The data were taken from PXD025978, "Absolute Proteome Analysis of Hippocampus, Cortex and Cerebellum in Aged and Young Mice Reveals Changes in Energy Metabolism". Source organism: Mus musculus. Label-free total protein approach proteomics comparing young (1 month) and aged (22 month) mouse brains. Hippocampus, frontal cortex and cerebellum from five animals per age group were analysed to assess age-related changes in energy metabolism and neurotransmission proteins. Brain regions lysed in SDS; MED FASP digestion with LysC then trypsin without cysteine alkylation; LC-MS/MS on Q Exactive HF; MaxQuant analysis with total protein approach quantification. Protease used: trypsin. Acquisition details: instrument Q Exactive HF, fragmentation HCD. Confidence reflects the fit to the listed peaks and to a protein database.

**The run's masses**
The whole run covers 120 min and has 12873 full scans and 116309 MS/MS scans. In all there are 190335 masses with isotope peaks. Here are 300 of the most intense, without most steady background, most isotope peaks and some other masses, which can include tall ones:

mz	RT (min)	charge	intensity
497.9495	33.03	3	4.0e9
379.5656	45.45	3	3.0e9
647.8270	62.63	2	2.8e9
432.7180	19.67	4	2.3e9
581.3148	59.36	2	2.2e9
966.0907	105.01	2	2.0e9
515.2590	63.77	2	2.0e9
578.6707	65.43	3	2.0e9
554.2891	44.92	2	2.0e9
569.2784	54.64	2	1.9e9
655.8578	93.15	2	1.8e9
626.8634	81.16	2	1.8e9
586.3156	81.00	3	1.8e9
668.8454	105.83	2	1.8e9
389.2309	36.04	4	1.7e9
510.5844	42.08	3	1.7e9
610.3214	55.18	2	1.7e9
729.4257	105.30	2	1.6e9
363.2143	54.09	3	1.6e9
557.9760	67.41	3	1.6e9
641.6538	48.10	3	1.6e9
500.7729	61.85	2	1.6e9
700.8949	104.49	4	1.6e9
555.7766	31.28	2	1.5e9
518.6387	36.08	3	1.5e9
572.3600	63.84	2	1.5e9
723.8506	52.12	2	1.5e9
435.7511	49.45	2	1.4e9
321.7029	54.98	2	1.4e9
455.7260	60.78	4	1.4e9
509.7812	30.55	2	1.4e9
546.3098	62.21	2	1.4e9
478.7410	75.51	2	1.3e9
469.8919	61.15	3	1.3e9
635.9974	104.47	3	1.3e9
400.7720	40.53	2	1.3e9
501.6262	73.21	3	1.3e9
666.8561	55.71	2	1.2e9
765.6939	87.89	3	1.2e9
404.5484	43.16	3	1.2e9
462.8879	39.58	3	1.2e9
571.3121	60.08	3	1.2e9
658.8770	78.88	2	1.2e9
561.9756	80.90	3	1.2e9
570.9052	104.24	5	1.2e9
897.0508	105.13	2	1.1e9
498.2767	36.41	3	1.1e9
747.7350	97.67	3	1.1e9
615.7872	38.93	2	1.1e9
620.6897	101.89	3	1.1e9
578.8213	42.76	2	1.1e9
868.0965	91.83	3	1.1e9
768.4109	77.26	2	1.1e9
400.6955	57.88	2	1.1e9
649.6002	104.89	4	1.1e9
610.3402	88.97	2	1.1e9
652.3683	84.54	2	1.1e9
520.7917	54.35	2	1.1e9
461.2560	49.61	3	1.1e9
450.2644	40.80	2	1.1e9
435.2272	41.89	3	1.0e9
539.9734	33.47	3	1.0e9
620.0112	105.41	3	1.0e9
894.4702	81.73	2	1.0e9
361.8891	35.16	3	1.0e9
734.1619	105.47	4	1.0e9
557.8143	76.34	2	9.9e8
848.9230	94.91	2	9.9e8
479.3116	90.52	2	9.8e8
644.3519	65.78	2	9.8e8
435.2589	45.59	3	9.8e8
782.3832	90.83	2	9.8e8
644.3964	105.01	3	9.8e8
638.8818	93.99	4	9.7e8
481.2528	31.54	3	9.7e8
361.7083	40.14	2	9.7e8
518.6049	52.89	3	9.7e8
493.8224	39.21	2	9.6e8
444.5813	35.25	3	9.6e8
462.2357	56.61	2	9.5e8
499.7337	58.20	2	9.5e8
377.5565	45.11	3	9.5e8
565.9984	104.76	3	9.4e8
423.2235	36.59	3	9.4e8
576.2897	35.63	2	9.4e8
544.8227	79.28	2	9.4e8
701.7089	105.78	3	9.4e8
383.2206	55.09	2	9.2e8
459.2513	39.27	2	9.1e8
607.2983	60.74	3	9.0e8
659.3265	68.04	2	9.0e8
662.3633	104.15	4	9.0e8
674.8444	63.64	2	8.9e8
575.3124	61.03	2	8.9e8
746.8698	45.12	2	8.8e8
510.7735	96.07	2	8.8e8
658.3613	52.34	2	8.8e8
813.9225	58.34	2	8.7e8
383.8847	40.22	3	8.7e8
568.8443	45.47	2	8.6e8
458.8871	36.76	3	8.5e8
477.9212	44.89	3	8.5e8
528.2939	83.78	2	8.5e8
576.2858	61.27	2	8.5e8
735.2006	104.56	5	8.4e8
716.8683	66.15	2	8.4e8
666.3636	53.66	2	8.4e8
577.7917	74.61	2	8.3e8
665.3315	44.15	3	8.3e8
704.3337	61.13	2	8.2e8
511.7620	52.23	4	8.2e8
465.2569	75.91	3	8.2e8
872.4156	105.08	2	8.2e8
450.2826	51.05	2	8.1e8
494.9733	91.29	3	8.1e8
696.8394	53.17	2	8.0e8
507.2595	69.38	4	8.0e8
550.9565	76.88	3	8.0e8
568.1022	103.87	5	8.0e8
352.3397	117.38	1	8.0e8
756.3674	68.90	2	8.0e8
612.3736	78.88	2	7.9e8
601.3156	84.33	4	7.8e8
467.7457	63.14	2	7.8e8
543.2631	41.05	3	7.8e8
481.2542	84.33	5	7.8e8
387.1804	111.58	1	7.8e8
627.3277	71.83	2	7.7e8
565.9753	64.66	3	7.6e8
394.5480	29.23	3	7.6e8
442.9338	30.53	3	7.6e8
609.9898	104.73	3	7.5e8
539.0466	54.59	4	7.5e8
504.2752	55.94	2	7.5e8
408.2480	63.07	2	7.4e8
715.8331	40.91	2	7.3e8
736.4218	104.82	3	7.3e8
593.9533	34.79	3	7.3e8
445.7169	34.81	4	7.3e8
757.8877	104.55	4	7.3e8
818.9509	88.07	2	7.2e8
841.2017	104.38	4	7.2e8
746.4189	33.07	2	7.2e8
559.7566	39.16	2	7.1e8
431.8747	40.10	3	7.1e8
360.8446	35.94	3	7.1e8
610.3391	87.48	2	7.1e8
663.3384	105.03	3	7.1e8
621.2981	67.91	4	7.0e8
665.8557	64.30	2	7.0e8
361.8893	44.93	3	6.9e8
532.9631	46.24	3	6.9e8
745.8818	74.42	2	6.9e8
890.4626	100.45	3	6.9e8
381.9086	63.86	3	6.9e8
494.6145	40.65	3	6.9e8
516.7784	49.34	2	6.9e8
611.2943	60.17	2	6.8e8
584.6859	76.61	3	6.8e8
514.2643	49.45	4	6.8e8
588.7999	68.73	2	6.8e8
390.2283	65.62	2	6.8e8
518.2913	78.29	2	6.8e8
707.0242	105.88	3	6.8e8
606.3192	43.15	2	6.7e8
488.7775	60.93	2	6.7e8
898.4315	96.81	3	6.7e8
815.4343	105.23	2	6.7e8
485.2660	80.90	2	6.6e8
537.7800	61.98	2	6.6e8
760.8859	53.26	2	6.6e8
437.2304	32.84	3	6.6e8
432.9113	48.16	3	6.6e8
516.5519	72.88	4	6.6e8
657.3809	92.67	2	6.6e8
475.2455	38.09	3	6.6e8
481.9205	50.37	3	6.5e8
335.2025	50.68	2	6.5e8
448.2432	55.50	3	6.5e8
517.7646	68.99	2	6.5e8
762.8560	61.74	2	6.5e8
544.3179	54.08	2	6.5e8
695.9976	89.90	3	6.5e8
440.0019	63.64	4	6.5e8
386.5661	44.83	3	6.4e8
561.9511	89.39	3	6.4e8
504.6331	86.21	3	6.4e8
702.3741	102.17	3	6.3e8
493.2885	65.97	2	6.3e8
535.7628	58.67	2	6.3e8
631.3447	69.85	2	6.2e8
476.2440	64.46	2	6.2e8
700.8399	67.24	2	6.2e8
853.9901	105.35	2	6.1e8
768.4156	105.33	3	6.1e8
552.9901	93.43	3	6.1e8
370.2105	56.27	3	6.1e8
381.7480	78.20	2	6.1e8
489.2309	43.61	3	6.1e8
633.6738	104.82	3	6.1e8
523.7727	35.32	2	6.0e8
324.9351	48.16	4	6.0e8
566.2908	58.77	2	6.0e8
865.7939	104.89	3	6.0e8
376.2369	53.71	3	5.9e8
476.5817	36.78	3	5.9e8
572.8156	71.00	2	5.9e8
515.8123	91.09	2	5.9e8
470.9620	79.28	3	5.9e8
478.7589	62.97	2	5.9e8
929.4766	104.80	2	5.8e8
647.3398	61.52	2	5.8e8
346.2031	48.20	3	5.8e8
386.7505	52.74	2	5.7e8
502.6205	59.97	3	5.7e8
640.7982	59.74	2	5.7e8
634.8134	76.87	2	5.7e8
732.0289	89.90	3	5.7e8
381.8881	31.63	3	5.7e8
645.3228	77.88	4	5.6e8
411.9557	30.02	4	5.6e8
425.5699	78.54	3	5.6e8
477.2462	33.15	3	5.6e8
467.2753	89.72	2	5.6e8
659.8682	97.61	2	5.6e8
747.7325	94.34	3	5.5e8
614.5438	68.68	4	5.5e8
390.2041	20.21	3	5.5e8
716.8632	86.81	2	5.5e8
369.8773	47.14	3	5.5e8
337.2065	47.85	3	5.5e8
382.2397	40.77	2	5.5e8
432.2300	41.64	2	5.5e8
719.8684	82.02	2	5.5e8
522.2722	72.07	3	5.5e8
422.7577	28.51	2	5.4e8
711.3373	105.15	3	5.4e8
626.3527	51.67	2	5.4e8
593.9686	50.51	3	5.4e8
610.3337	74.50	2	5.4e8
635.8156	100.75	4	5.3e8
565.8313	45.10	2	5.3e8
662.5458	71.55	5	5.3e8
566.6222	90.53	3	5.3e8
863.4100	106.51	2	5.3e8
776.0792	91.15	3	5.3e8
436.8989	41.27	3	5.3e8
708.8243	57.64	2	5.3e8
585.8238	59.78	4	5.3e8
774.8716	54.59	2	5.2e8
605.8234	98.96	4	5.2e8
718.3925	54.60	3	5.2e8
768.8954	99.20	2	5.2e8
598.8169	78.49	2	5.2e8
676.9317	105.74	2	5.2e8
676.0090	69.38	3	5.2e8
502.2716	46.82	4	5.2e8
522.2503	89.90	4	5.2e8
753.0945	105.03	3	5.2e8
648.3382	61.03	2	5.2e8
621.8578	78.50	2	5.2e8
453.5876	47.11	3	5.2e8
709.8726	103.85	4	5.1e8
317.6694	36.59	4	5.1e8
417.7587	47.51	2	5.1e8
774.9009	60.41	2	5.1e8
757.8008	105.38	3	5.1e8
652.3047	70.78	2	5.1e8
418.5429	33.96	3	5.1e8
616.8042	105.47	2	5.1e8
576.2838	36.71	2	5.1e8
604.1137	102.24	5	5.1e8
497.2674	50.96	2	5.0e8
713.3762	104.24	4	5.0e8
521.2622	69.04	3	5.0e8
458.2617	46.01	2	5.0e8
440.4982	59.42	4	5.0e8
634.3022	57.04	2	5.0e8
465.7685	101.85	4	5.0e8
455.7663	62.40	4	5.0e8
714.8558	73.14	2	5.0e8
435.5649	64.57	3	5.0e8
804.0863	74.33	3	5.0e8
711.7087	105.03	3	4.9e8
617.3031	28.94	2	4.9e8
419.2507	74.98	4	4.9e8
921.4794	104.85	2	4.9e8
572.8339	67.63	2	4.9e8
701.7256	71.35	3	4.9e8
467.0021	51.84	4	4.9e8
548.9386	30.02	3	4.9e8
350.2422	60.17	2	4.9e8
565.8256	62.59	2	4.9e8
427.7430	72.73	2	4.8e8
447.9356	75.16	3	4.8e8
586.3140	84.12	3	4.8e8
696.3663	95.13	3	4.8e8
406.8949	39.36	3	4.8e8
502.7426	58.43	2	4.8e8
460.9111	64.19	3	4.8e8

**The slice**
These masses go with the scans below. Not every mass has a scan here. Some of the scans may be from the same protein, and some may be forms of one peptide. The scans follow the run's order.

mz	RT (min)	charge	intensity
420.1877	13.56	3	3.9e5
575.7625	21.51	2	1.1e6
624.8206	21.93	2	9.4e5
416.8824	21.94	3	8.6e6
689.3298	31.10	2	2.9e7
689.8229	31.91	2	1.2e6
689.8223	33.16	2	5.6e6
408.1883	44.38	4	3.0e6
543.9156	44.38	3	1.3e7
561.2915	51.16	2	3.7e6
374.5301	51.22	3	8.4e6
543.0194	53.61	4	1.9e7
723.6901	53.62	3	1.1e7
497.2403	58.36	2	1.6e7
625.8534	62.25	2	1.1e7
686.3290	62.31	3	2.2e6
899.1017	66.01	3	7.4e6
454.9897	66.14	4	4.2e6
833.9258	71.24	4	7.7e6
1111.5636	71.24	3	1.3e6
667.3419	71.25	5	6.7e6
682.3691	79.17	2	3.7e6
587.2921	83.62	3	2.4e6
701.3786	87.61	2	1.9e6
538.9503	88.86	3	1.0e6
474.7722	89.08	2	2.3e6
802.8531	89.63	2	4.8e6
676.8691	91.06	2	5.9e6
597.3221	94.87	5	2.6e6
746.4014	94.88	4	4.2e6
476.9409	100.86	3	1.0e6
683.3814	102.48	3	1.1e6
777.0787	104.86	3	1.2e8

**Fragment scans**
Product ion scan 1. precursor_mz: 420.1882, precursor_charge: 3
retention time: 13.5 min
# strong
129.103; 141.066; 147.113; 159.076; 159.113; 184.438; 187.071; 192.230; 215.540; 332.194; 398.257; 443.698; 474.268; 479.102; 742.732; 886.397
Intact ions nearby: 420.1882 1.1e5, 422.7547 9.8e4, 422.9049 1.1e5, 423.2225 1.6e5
Matched peaks:
129.103  y1-H2O
147.113  y1
159.076  a2
187.071  b2
332.194  y3
443.698  y9 2+
474.268  y5
886.397  y9
Putative peptide: ADSVCDGHAAGQK (prob. 90%)

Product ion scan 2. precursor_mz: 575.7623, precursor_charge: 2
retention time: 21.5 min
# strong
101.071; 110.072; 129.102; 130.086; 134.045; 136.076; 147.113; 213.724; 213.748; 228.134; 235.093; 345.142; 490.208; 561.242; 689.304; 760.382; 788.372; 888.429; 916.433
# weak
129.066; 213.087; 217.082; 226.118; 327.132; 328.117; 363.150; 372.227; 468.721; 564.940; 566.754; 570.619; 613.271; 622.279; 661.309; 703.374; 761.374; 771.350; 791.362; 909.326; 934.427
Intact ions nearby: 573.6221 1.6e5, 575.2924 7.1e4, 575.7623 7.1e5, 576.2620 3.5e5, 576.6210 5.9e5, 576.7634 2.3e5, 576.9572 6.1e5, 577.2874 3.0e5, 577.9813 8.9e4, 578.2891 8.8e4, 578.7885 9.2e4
Matched peaks:
101.071  immonium Q
134.045  y1
217.082  y2-H2O
228.134  int QV
235.093  y2
345.142  y3-H2O
363.150  y3
490.208  b4
561.242  b5
566.754  parent-H2O 2+
661.309  y6
689.304  b6
760.382  a7
771.350  b7-NH3
788.372  b7
916.433  b8
Putative peptide: RMSDAQVQTD (prob. 99%)

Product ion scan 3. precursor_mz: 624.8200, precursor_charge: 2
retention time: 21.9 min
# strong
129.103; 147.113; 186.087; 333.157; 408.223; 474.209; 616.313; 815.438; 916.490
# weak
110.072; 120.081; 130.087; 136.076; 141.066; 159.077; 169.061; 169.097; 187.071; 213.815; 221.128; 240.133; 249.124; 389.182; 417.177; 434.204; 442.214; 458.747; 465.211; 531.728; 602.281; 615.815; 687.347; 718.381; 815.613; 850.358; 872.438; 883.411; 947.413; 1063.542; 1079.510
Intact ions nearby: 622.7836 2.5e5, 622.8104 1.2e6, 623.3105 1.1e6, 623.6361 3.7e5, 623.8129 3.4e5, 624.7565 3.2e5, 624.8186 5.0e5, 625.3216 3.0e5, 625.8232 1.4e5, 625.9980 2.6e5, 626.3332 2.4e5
Matched peaks:
120.081  immonium F
129.103  y1-H2O
130.087  y1-NH3
147.113  y1
169.061  b2-NH3
186.087  b2
221.128  int FT-CO
249.124  int FT
333.157  b3
408.223  y7 2+
417.177  b4-NH3
434.204  b4
458.747  y8 2+
615.815  parent-H2O 2+
616.313  parent-NH3 2+
718.381  y6
815.438  y7
916.490  y8
Putative peptide: ANFTPQETRGK (prob. 99%)

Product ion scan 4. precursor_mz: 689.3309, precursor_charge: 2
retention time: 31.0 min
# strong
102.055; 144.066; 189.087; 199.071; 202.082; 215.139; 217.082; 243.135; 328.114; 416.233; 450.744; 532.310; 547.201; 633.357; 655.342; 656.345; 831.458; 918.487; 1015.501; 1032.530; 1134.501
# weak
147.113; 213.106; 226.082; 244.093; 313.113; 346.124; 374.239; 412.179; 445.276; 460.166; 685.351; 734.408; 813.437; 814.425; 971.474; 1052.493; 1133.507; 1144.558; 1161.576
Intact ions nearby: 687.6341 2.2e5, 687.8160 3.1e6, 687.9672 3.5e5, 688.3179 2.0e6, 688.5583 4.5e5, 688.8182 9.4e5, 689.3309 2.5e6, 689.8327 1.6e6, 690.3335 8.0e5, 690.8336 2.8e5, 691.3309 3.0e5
Matched peaks:
102.055  immonium E
147.113  y1
189.087  a2
199.071  b2-H2O
202.082  int NS
217.082  b2
226.082  int EN-H2O
244.093  int EN
328.114  b3-H2O
346.124  b3
374.239  y3
416.233  y8 2+
445.276  y4
450.744  y9-H2O 2+
460.166  b4
532.310  y5
547.201  b5
633.357  y6
734.408  y7
813.437  y8-H2O
814.425  y8-NH3
831.458  y8
918.487  y9
1015.501  y10-NH3
1032.530  y10
1144.558  y11-NH3
1161.576  y11
Putative peptide: DTENSPTTSANLK (prob. 99%)

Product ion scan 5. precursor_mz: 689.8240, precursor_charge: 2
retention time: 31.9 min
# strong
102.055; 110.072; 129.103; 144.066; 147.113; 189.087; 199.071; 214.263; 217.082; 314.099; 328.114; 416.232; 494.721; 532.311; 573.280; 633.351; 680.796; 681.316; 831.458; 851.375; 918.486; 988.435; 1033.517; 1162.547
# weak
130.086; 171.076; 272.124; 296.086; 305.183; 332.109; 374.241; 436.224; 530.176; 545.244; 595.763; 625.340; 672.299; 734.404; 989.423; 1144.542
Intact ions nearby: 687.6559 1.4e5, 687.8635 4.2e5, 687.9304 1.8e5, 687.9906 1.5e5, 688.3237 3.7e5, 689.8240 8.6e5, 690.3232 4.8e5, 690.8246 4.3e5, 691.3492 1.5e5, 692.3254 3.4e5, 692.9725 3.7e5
Relative to scan 4, this peptide measures about 0.99 Da heavier. Recurring here: scan 4's y1, y3, y5, y6, y7, y8, y8 2+ and y9. Shifted by that mass: that scan's y10 to 1033.517, y11 to 1162.547.
Matched peaks:
102.055  immonium E
129.103  y1-H2O
130.086  y1-NH3
147.113  y1
189.087  a2
199.071  b2-H2O
217.082  b2
314.099  int EN(deam)S-H2O
328.114  b3-H2O
332.109  int EN(deam)S
374.241  y3
416.232  y8 2+
530.176  b5-H2O
532.311  y5
633.351  y6
734.404  y7
831.458  y8
918.486  y9
1033.517  y10
1144.542  y11-H2O
1162.547  y11
Putative peptide: DTEN(deam)SPTTSANLK (prob. 99%)

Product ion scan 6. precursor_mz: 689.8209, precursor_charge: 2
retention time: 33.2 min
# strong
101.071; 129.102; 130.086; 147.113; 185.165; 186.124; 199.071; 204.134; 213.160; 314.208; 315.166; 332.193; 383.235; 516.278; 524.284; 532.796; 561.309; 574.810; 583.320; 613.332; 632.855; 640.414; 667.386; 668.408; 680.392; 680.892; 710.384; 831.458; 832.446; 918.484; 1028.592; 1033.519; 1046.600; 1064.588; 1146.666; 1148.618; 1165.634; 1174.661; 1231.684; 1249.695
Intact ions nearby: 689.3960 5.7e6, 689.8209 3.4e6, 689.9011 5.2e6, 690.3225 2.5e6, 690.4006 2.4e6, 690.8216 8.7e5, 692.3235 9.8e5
Same precursor as scan 5. The peaks in common include scan 5's y1, y8, y9 and y10.
Matched peaks:
129.102  y1-H2O
130.086  y1-NH3
147.113  y1
199.071  b2-H2O
831.458  y8
918.484  y9
1033.519  y10
Putative peptide: DTEN(deam)SPTTSANLK (prob. 75%)

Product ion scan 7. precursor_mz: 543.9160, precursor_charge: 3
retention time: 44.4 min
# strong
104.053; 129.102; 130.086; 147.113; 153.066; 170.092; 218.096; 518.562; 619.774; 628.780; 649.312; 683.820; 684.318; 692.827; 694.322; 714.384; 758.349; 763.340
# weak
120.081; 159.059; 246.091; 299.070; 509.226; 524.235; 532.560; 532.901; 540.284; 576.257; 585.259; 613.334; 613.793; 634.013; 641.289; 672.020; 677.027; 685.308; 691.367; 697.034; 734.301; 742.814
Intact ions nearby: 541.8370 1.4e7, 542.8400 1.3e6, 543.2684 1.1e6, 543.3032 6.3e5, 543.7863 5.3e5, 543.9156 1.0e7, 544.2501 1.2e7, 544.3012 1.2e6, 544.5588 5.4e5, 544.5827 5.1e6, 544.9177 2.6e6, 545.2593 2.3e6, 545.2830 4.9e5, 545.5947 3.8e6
Matched peaks:
104.053  immonium M
120.081  immonium F
129.102  y1-H2O
130.086  y1-NH3
147.113  y1
218.096  a2
246.091  b2
613.793  y9 2+
649.312  y10 2+
683.820  y11-H2O 2+
684.318  y11-NH3 2+
692.827  y11 2+
758.349  y12 2+
Putative peptide: NMSAMERFRNMDK (prob. 90%)

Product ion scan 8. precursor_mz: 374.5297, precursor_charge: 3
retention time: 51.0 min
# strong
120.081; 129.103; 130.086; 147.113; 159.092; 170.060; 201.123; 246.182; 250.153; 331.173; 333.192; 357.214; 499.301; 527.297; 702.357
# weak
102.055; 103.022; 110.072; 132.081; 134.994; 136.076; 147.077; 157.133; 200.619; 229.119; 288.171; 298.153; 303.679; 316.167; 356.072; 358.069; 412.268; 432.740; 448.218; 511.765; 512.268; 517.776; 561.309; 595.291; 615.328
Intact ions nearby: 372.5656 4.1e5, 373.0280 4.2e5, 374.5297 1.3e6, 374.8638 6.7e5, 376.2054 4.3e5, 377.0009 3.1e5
Matched peaks:
120.081  immonium F
129.103  y1-H2O
130.086  y1-NH3
147.077  a2
147.113  y1
159.092  immonium W
298.153  y4 2+
316.167  y2-NH3
331.173  b3
333.192  y2
448.218  y3
499.301  a5
517.776  y8 2+
527.297  b5
595.291  y4
Putative peptide: SSRPVFDWK (prob. 99%)

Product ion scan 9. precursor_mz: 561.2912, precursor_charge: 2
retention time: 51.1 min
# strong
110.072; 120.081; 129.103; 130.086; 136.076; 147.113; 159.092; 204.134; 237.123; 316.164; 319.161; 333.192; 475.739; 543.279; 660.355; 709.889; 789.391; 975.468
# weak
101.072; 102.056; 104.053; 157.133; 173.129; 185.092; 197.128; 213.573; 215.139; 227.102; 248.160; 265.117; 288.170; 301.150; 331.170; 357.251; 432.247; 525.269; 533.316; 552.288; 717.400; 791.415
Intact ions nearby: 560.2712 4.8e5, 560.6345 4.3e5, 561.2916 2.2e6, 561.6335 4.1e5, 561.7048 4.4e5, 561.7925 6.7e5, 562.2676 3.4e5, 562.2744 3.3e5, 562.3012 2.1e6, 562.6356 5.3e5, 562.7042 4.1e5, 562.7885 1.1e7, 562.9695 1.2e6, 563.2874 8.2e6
Same neutral mass as scan 8, at another charge and at about the same time. Recurring here: scan 8's b3, y1 and y2.
Matched peaks:
120.081  immonium F
129.103  y1-H2O
130.086  y1-NH3
147.113  y1
159.092  immonium W
197.128  int PV
316.164  y2-NH3
331.170  b3
333.192  y2
552.288  parent-H2O 2+
789.391  b7
791.415  y6
975.468  b8
Putative peptide: SSRPVFDWK (prob. 90%)

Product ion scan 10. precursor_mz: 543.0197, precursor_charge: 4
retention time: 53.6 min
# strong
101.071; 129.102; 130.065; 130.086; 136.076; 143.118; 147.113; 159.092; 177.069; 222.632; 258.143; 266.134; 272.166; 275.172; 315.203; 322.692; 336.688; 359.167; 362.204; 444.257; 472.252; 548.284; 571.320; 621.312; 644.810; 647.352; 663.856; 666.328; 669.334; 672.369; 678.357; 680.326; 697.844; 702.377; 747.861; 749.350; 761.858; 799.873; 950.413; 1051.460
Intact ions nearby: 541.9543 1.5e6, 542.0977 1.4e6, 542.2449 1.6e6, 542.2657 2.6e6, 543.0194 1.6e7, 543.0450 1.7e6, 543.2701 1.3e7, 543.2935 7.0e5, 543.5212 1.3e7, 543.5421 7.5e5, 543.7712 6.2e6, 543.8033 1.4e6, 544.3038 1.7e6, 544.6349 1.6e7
Matched peaks:
101.071  immonium Q
129.102  y1-H2O
130.086  y1-NH3
136.076  immonium Y
147.113  y1
159.092  immonium W
258.143  y2-NH3
266.134  y4-NH3 2+
275.172  y2
336.688  b6 2+
359.167  b3
362.204  y3
444.257  a4
472.252  b4
548.284  y4
571.320  b5
644.810  b12 2+
647.352  y5
669.334  y11 2+
672.369  b6
680.326  b13 2+
697.844  y12 2+
749.350  y13 2+
761.858  b14 2+
799.873  y14 2+
Putative peptide: SDRIVTCGADRNAYVWSQK (prob. 99%)

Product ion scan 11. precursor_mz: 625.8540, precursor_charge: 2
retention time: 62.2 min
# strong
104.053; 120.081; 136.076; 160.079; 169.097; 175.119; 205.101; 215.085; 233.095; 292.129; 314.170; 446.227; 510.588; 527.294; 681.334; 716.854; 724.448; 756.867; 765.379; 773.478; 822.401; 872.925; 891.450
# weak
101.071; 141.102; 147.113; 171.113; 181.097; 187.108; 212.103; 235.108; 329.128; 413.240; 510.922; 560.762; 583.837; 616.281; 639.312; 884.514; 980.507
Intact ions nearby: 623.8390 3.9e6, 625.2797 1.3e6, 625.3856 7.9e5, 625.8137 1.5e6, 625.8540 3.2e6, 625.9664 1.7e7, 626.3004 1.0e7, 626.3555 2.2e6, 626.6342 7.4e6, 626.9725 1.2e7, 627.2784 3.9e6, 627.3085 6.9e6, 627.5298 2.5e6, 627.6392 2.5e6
Matched peaks:
101.071  immonium Q
136.076  immonium Y
147.113  y1
169.097  b2-H2O
187.108  b2
773.478  y7
884.514  y8-NH3
Putative peptide: VSYQPITTTLK (prob. 90%)

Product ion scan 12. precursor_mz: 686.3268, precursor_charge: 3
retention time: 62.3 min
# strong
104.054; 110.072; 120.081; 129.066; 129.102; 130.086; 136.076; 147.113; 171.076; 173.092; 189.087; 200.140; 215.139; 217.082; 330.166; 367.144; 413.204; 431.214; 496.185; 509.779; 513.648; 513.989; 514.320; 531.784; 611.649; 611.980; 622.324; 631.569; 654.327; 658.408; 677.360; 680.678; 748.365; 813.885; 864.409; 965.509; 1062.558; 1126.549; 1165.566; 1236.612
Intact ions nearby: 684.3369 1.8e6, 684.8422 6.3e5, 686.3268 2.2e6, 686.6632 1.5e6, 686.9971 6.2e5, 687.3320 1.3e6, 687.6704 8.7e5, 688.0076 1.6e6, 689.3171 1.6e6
Matched peaks:
104.054  immonium M
129.102  y1-H2O
130.086  y1-NH3
136.076  immonium Y
147.113  y1
173.092  int TA
189.087  a2
215.139  int LT
217.082  b2
330.166  b3
413.204  b4-H2O
431.214  b4
531.784  y9 2+
654.327  y12 2+
748.365  y14 2+
813.885  y15 2+
864.409  y16 2+
965.509  y8
1062.558  y9
1165.566  y10
1236.612  y11
Putative peptide: TDLTMSTAACPPSYDRVTK (prob. 99%)

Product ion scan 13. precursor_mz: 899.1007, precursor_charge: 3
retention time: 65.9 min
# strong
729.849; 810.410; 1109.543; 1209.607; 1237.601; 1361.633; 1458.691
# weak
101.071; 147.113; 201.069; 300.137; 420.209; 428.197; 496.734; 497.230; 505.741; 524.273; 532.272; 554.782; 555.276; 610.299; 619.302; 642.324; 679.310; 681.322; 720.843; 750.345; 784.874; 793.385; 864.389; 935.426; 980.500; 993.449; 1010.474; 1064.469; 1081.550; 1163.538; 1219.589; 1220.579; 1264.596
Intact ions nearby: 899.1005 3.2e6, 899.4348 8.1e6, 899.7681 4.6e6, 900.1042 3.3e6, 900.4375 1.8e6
Matched peaks:
101.071  a1
147.113  y1
201.069  int PC
300.137  int PCV
420.209  y4
428.197  int PCVQ
496.734  b9-H2O 2+
497.230  b9-NH3 2+
505.741  b9 2+
524.273  int PPTVE
555.276  b10 2+
610.299  b11-H2O 2+
619.302  b11 2+
642.324  b5
679.310  y6
681.322  y13 2+
720.843  y14-H2O 2+
729.849  y14 2+
750.345  y7
784.874  y15-H2O 2+
793.385  b7-NH3
810.410  b7
864.389  y8
935.426  y9
993.449  b9-NH3
1010.474  b9
1064.469  y10
1081.550  a10
1109.543  b10
1163.538  y11
1209.607  a11
1219.589  y23 2+
1220.579  b11-NH3
1237.601  b11
1264.596  y12
1361.633  y13
1458.691  y14
Putative peptide: QEVREPAPCVQPPTVEANAMQTGDK (prob. 99%)

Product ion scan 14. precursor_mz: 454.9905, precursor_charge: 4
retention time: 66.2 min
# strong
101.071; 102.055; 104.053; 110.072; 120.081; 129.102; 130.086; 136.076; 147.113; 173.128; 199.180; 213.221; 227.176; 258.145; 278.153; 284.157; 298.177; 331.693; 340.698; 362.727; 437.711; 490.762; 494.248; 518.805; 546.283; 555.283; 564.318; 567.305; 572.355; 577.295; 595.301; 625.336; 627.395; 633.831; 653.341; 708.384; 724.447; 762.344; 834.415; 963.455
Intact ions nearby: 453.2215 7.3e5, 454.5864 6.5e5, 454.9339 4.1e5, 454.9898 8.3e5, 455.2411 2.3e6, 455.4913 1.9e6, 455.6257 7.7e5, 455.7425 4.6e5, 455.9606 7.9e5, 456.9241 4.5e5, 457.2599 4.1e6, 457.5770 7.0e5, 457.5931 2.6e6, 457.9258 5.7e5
Matched peaks:
102.055  immonium E
120.081  immonium F
129.102  y1-H2O
130.086  y1-NH3
136.076  immonium Y
147.113  y1
258.145  y2-H2O
490.762  y8 2+
546.283  y9-H2O 2+
555.283  y9 2+
567.305  a5
595.301  b5
708.384  b6
Putative peptide: GFRFSIEGNRLTYEK (prob. 90%)

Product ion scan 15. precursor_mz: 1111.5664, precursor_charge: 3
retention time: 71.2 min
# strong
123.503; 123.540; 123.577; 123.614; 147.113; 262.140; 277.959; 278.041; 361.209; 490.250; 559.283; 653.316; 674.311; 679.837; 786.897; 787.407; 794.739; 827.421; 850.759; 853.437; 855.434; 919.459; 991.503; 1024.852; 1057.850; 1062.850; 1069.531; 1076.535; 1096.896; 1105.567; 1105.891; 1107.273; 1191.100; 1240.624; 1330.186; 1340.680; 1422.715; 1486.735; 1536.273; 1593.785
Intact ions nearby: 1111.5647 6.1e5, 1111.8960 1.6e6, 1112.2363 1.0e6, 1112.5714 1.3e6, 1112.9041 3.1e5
Matched peaks:
147.113  y1
262.140  y2
361.209  y3
490.250  y4
559.283  b5
653.316  y5
674.311  b6
679.837  b12 2+
786.897  b14 2+
853.437  y7
855.434  b15 2+
919.459  b16 2+
1076.535  b19 2+
1105.567  parent-H2O 3+
1105.891  parent-NH3 3+
1191.100  b21 2+
1240.624  b22 2+
1330.186  y23 2+
1340.680  b24 2+
1486.735  b26 2+
1536.273  b27 2+
1593.785  b28 2+
Putative peptide: RATTEDRNTALETLHQNSITQVSIYEVDK (prob. 99%)

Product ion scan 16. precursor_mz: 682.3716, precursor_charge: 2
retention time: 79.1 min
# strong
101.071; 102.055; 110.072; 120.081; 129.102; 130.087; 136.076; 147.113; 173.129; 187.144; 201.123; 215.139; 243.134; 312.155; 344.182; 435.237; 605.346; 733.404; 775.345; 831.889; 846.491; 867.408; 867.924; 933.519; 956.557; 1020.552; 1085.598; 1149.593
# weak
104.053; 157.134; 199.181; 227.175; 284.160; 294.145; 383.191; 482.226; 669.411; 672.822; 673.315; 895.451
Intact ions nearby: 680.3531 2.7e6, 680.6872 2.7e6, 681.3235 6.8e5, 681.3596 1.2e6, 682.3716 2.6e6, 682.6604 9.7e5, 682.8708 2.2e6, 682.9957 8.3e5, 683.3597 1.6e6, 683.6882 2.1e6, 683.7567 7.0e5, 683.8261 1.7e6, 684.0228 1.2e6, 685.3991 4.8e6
Matched peaks:
101.071  immonium Q
102.055  immonium E
104.053  immonium M
173.129  int SI-CO
187.144  a2
201.123  int SI
215.139  b2
243.134  int LE
344.182  b3
435.237  y3
605.346  y5
733.404  y6
846.491  y7
933.519  y8
956.557  y9-CH4SO
1020.552  y9
1085.598  b10
1149.593  y10
Putative peptide: TLESSIQGLRIM(ox) (prob. 90%)

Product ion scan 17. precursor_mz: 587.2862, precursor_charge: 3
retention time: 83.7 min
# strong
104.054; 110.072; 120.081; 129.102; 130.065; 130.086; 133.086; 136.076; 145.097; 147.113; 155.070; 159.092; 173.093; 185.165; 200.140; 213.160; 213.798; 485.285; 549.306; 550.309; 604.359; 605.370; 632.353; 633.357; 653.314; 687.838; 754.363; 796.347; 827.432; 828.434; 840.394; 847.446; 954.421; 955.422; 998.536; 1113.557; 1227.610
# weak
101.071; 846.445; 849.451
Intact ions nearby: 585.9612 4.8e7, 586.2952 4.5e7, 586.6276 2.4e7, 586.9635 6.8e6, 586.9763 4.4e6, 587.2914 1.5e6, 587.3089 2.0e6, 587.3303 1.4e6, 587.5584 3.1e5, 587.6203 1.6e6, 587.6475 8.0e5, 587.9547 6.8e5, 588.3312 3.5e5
Matched peaks:
104.054  immonium M
129.102  y1-H2O
130.086  y1-NH3
136.076  immonium Y
147.113  y1
653.314  y5
754.363  y6
796.347  b6
849.451  y7-H2O
Putative peptide: EYRICMPLTVDEYK (prob. 90%)

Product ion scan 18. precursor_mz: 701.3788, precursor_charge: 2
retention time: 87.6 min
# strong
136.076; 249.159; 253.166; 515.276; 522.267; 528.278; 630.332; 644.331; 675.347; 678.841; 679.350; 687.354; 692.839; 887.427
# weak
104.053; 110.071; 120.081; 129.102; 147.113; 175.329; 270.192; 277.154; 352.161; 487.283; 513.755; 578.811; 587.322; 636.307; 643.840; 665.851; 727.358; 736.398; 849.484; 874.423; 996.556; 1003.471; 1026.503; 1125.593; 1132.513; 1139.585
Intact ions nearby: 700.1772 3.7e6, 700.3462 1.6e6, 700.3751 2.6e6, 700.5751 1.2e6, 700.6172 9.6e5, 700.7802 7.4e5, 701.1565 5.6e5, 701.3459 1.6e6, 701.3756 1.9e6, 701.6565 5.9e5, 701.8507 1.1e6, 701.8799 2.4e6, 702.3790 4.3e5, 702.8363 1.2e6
Matched peaks:
120.081  immonium F
129.102  y1-H2O
136.076  immonium Y
147.113  y1
249.159  a2
277.154  b2
736.398  y6
849.484  y7
996.556  y8
1125.593  y9
Putative peptide: IYEFIQQSFVK (prob. 90%)

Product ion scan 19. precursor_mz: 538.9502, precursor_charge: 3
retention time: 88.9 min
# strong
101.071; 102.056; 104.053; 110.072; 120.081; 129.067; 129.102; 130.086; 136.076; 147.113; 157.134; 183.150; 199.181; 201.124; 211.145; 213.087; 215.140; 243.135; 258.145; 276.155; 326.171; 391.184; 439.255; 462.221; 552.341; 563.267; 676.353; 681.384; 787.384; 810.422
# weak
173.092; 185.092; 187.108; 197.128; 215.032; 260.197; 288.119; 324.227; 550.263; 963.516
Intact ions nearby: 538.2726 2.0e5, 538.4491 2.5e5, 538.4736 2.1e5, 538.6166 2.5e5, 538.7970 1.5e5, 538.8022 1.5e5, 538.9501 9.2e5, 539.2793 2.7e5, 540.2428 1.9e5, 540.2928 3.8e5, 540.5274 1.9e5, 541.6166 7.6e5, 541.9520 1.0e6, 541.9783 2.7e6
Matched peaks:
101.071  immonium Q
102.056  immonium E
129.102  y1-H2O
130.086  y1-NH3
147.113  y1
173.092  int TA
183.150  int PL-CO
185.092  a2
197.128  int LT-H2O
211.145  int PL
213.087  b2
215.140  int LT
243.135  int LE
258.145  y2-H2O
276.155  y2
288.119  int TAD
324.227  int PLI
326.171  b3
391.184  y3
439.255  b4
462.221  y4
552.341  b5
563.267  y5
676.353  y6
681.384  b6
787.384  y7-NH3
810.422  b7
Putative peptide: DPLILEEQLTADEK picked at isotope +1 (prob. 98%)

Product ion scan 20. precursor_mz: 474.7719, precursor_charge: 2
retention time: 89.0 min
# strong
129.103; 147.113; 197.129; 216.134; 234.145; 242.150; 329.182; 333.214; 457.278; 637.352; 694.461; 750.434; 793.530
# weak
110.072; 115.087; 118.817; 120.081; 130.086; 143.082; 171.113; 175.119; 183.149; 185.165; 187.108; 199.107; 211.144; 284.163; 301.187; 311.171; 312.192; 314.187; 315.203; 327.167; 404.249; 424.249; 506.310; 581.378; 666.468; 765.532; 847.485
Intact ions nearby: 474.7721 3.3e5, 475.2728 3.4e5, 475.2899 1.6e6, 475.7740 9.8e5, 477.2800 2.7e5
Matched peaks:
120.081  immonium F
171.113  a2
175.119  y1
199.107  b2
312.192  b3
424.249  y7 2+
506.310  y4
637.352  y5
750.434  y6
847.485  y7
Putative peptide: TPLMAFLR (prob. 99%)

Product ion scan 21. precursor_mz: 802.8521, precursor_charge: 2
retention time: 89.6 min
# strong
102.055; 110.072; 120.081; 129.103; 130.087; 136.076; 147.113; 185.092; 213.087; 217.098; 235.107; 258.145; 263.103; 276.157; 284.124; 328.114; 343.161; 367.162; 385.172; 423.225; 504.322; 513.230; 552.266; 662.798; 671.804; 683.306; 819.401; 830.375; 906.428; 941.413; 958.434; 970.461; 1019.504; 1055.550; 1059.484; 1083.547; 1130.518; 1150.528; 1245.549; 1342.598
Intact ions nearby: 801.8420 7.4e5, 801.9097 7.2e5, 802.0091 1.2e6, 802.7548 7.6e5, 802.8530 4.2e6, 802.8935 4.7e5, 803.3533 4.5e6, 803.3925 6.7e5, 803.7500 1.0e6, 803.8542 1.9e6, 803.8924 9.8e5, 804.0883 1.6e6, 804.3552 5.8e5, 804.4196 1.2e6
Matched peaks:
102.055  immonium E
120.081  immonium F
129.103  y1-H2O
130.087  y1-NH3
147.113  y1
185.092  int DP-CO
213.087  int DP
235.107  a2
258.145  y2-H2O
263.103  b2
276.157  y2
284.124  int PDA
328.114  int DPD
385.172  int PDAT
423.225  y3
513.230  int PDATQ
552.266  y4
662.798  y11-H2O 2+
671.804  y11 2+
683.306  y5
830.375  y6
941.413  y7-NH3
958.434  y7
1059.484  y8
1130.518  y9
1245.549  y10
1342.598  y11
Putative peptide: FDPDATQFMEFEK (prob. 99%)

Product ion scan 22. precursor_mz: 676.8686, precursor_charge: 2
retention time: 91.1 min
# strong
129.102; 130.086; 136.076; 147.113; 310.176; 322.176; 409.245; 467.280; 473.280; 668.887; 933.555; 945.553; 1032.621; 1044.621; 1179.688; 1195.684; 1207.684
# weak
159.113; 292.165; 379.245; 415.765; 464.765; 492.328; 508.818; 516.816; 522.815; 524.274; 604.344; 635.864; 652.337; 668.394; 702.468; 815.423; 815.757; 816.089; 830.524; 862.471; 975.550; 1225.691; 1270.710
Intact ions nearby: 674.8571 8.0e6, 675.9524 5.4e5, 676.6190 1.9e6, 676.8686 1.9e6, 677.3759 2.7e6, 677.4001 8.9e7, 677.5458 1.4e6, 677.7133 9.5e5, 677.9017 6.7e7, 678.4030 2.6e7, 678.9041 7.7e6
Matched peaks: no ion series assigned
Putative peptide: no reliable match

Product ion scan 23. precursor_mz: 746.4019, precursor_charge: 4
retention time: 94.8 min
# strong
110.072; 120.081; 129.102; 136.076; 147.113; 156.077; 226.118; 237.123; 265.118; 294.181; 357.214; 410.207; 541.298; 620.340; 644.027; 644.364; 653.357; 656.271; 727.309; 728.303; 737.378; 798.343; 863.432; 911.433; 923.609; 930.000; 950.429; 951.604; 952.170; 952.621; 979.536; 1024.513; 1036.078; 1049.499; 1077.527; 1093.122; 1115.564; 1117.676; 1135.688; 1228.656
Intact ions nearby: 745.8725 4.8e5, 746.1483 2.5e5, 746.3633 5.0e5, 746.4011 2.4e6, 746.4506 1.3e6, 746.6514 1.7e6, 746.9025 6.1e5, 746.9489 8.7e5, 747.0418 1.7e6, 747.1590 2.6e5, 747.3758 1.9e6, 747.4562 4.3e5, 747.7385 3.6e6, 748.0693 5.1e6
Matched peaks:
110.072  immonium H
120.081  immonium F
129.102  y1-H2O
147.113  y1
294.181  y2
620.340  b16 3+
653.357  b17 3+
656.271  y6
727.309  y7
798.343  y8
911.433  y9
930.000  b16 2+
979.536  b17 2+
1024.513  y10
1036.078  b18 2+
Putative peptide: KPIRSTVLSLDWHPNNVLLAAGSCDFK picked at isotope +1 (prob. 90%)

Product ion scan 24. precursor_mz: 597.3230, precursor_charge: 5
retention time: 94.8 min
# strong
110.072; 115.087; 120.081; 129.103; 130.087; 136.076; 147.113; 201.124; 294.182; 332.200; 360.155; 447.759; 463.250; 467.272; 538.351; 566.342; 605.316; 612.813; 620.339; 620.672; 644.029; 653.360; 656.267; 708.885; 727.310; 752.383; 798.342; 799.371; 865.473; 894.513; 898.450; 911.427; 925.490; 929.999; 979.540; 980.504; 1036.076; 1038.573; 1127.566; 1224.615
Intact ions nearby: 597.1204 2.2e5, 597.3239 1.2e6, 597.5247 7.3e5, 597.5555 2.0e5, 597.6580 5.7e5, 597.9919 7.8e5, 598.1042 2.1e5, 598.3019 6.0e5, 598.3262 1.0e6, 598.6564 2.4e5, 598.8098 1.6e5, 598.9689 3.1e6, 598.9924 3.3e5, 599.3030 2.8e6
Matched peaks:
110.072  immonium H
120.081  immonium F
129.103  y1-H2O
130.087  y1-NH3
147.113  y1
294.182  y2
620.339  b16 3+
620.672  b16 3+ isotope
653.360  b17 3+
656.267  y6
727.310  y7
798.342  y8
911.427  y9
929.999  b16 2+
979.540  b17 2+
1036.076  b18 2+
Putative peptide: KPIRSTVLSLDWHPNNVLLAAGSCDFK picked at isotope +1 (prob. 90%)

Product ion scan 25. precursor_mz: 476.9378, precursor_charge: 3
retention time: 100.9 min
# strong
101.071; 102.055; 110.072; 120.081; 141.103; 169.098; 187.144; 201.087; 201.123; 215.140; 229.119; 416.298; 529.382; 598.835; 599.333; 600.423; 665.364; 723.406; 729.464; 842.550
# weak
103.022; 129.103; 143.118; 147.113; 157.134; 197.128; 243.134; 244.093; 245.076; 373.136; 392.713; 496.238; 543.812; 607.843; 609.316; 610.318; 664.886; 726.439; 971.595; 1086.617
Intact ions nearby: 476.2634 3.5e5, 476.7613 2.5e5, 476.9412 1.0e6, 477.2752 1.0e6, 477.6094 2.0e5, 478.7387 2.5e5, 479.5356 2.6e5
Matched peaks:
101.071  immonium Q
102.055  immonium E
129.103  y1-H2O
147.113  y1
187.144  a2
197.128  b2-H2O
201.087  int EA
215.140  b2
243.134  int EI
244.093  int QD
245.076  int DE
373.136  int QDE
416.298  y3
529.382  y4
543.812  y9 2+
598.835  y10-H2O 2+
599.333  y10-NH3 2+
600.423  y5
607.843  y10 2+
729.464  y6
842.550  y7
971.595  y8
1086.617  y9
Putative peptide: TLQDEIEAILRK (prob. 90%)

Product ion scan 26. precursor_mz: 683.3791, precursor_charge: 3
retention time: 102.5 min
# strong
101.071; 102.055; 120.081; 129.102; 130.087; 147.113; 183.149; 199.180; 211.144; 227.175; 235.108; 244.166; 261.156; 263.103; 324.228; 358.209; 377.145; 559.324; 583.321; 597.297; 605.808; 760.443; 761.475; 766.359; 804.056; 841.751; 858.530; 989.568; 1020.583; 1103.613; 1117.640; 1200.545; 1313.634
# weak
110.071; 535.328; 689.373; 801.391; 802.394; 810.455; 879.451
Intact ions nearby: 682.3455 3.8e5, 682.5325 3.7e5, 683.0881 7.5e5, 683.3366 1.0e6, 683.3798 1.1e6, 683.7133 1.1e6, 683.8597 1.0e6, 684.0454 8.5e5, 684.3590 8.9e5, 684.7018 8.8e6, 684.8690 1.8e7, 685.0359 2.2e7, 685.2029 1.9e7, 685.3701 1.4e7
Matched peaks:
101.071  immonium Q
102.055  immonium E
120.081  immonium F
129.102  y1-H2O
130.087  y1-NH3
147.113  y1
261.156  y2
358.209  y3
535.328  int PPLNL
559.324  y10 2+
583.321  y5
810.455  y7
1020.583  y9
1117.640  y10
Putative peptide: LSQFAAALEPPLNLPQPNK (prob. 90%)
Probably co-isolated: DFNMPLTISSLK/2 at m/z 683.36, with b2 263.103, b3 377.145, y7 761.475, y8 858.530, y9 989.568, y10 1103.613

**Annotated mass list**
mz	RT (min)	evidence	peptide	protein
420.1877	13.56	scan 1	ADSVCDGHAAGQK	Bcas1
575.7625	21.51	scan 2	RMSDAQVQTD	Bcas1
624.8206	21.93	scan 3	ANFTPQETRGK	Bcas1
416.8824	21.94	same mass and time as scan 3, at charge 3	ANFTPQETRGK	Bcas1
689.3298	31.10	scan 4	DTENSPTTSANLK	Bcas1
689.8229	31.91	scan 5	DTEN(deam)SPTTSANLK	Bcas1
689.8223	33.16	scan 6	DTEN(deam)SPTTSANLK (uncertain)	Bcas1, if the peptide is right
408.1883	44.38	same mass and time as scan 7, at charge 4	NMSAMERFRNMDK	Arpc1a
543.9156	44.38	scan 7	NMSAMERFRNMDK	Arpc1a
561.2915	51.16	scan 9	SSRPVFDWK	Gcdh
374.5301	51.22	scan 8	SSRPVFDWK	Gcdh
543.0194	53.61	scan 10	SDRIVTCGADRNAYVWSQK	Arpc1a
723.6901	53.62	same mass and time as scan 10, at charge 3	SDRIVTCGADRNAYVWSQK	Arpc1a
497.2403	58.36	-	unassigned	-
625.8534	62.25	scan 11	VSYQPITTTLK	Scn1a
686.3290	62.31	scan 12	TDLTMSTAACPPSYDRVTK	Scn1a
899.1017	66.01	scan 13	QEVREPAPCVQPPTVEANAMQTGDK	Bcas1
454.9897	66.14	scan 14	GFRFSIEGNRLTYEK	Scn1a
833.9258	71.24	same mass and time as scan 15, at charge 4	RATTEDRNTALETLHQNSITQVSIYEVDK	Arpc1a
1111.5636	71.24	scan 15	RATTEDRNTALETLHQNSITQVSIYEVDK	Arpc1a
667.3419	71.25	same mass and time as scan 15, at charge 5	RATTEDRNTALETLHQNSITQVSIYEVDK	Arpc1a
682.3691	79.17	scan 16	TLESSIQGLRIM(ox)	Arpc1a
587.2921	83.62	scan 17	EYRICMPLTVDEYK	Pitpnc1
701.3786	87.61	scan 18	IYEFIQQSFVK	Scn1a
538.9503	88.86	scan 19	DPLILEEQLTADEK picked at isotope +1	Gcdh
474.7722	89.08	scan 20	TPLMAFLR	Bcas1
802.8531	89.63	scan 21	FDPDATQFMEFEK	Scn1a
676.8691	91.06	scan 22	unassigned	-
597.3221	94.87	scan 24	KPIRSTVLSLDWHPNNVLLAAGSCDFK picked at isotope +1	Arpc1a (or a close relative)
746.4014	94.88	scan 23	KPIRSTVLSLDWHPNNVLLAAGSCDFK picked at isotope +1	Arpc1a (or a close relative)
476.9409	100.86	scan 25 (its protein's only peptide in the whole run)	TLQDEIEAILRK	Mtr (rests on one peptide)
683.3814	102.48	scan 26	LSQFAAALEPPLNLPQPNK	Scn1a
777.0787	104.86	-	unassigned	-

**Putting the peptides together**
- Scans 1, 2, 3, 4, 5, 13 and 20: 6 peptides of Breast carcinoma-amplified sequence 1 homolog (Bcas1, Q80YN3). These scans cover residues 314-326, 356-368, 372-382, 484-491, 566-590 and 613-622 of its 633 residues. Scan 6 may belong here too.
- Scans 7, 10, 15, 16, 23 and 24: 5 peptides of Actin-related protein 2/3 complex subunit 1A (Arpc1a, Q9R0Q6). These scans cover residues 64-82, 139-165, 296-337 and 359-370 of its 370 residues. 1 of the peptides could also come from a close relative.
- Scans 8, 9 and 19: 2 peptides of Glutaryl-CoA dehydrogenase, mitochondrial (Gcdh, Q60759). These scans cover residues 43-65 of its 438 residues.
- Scans 11, 12, 14, 18, 21 and 26: 6 peptides of Sodium channel protein type 1 subunit alpha (Scn1a, A2APX8). These scans cover residues 533-547, 1030-1040, 1815-1846, 1901-1911 and 1973-1991 of its 2009 residues.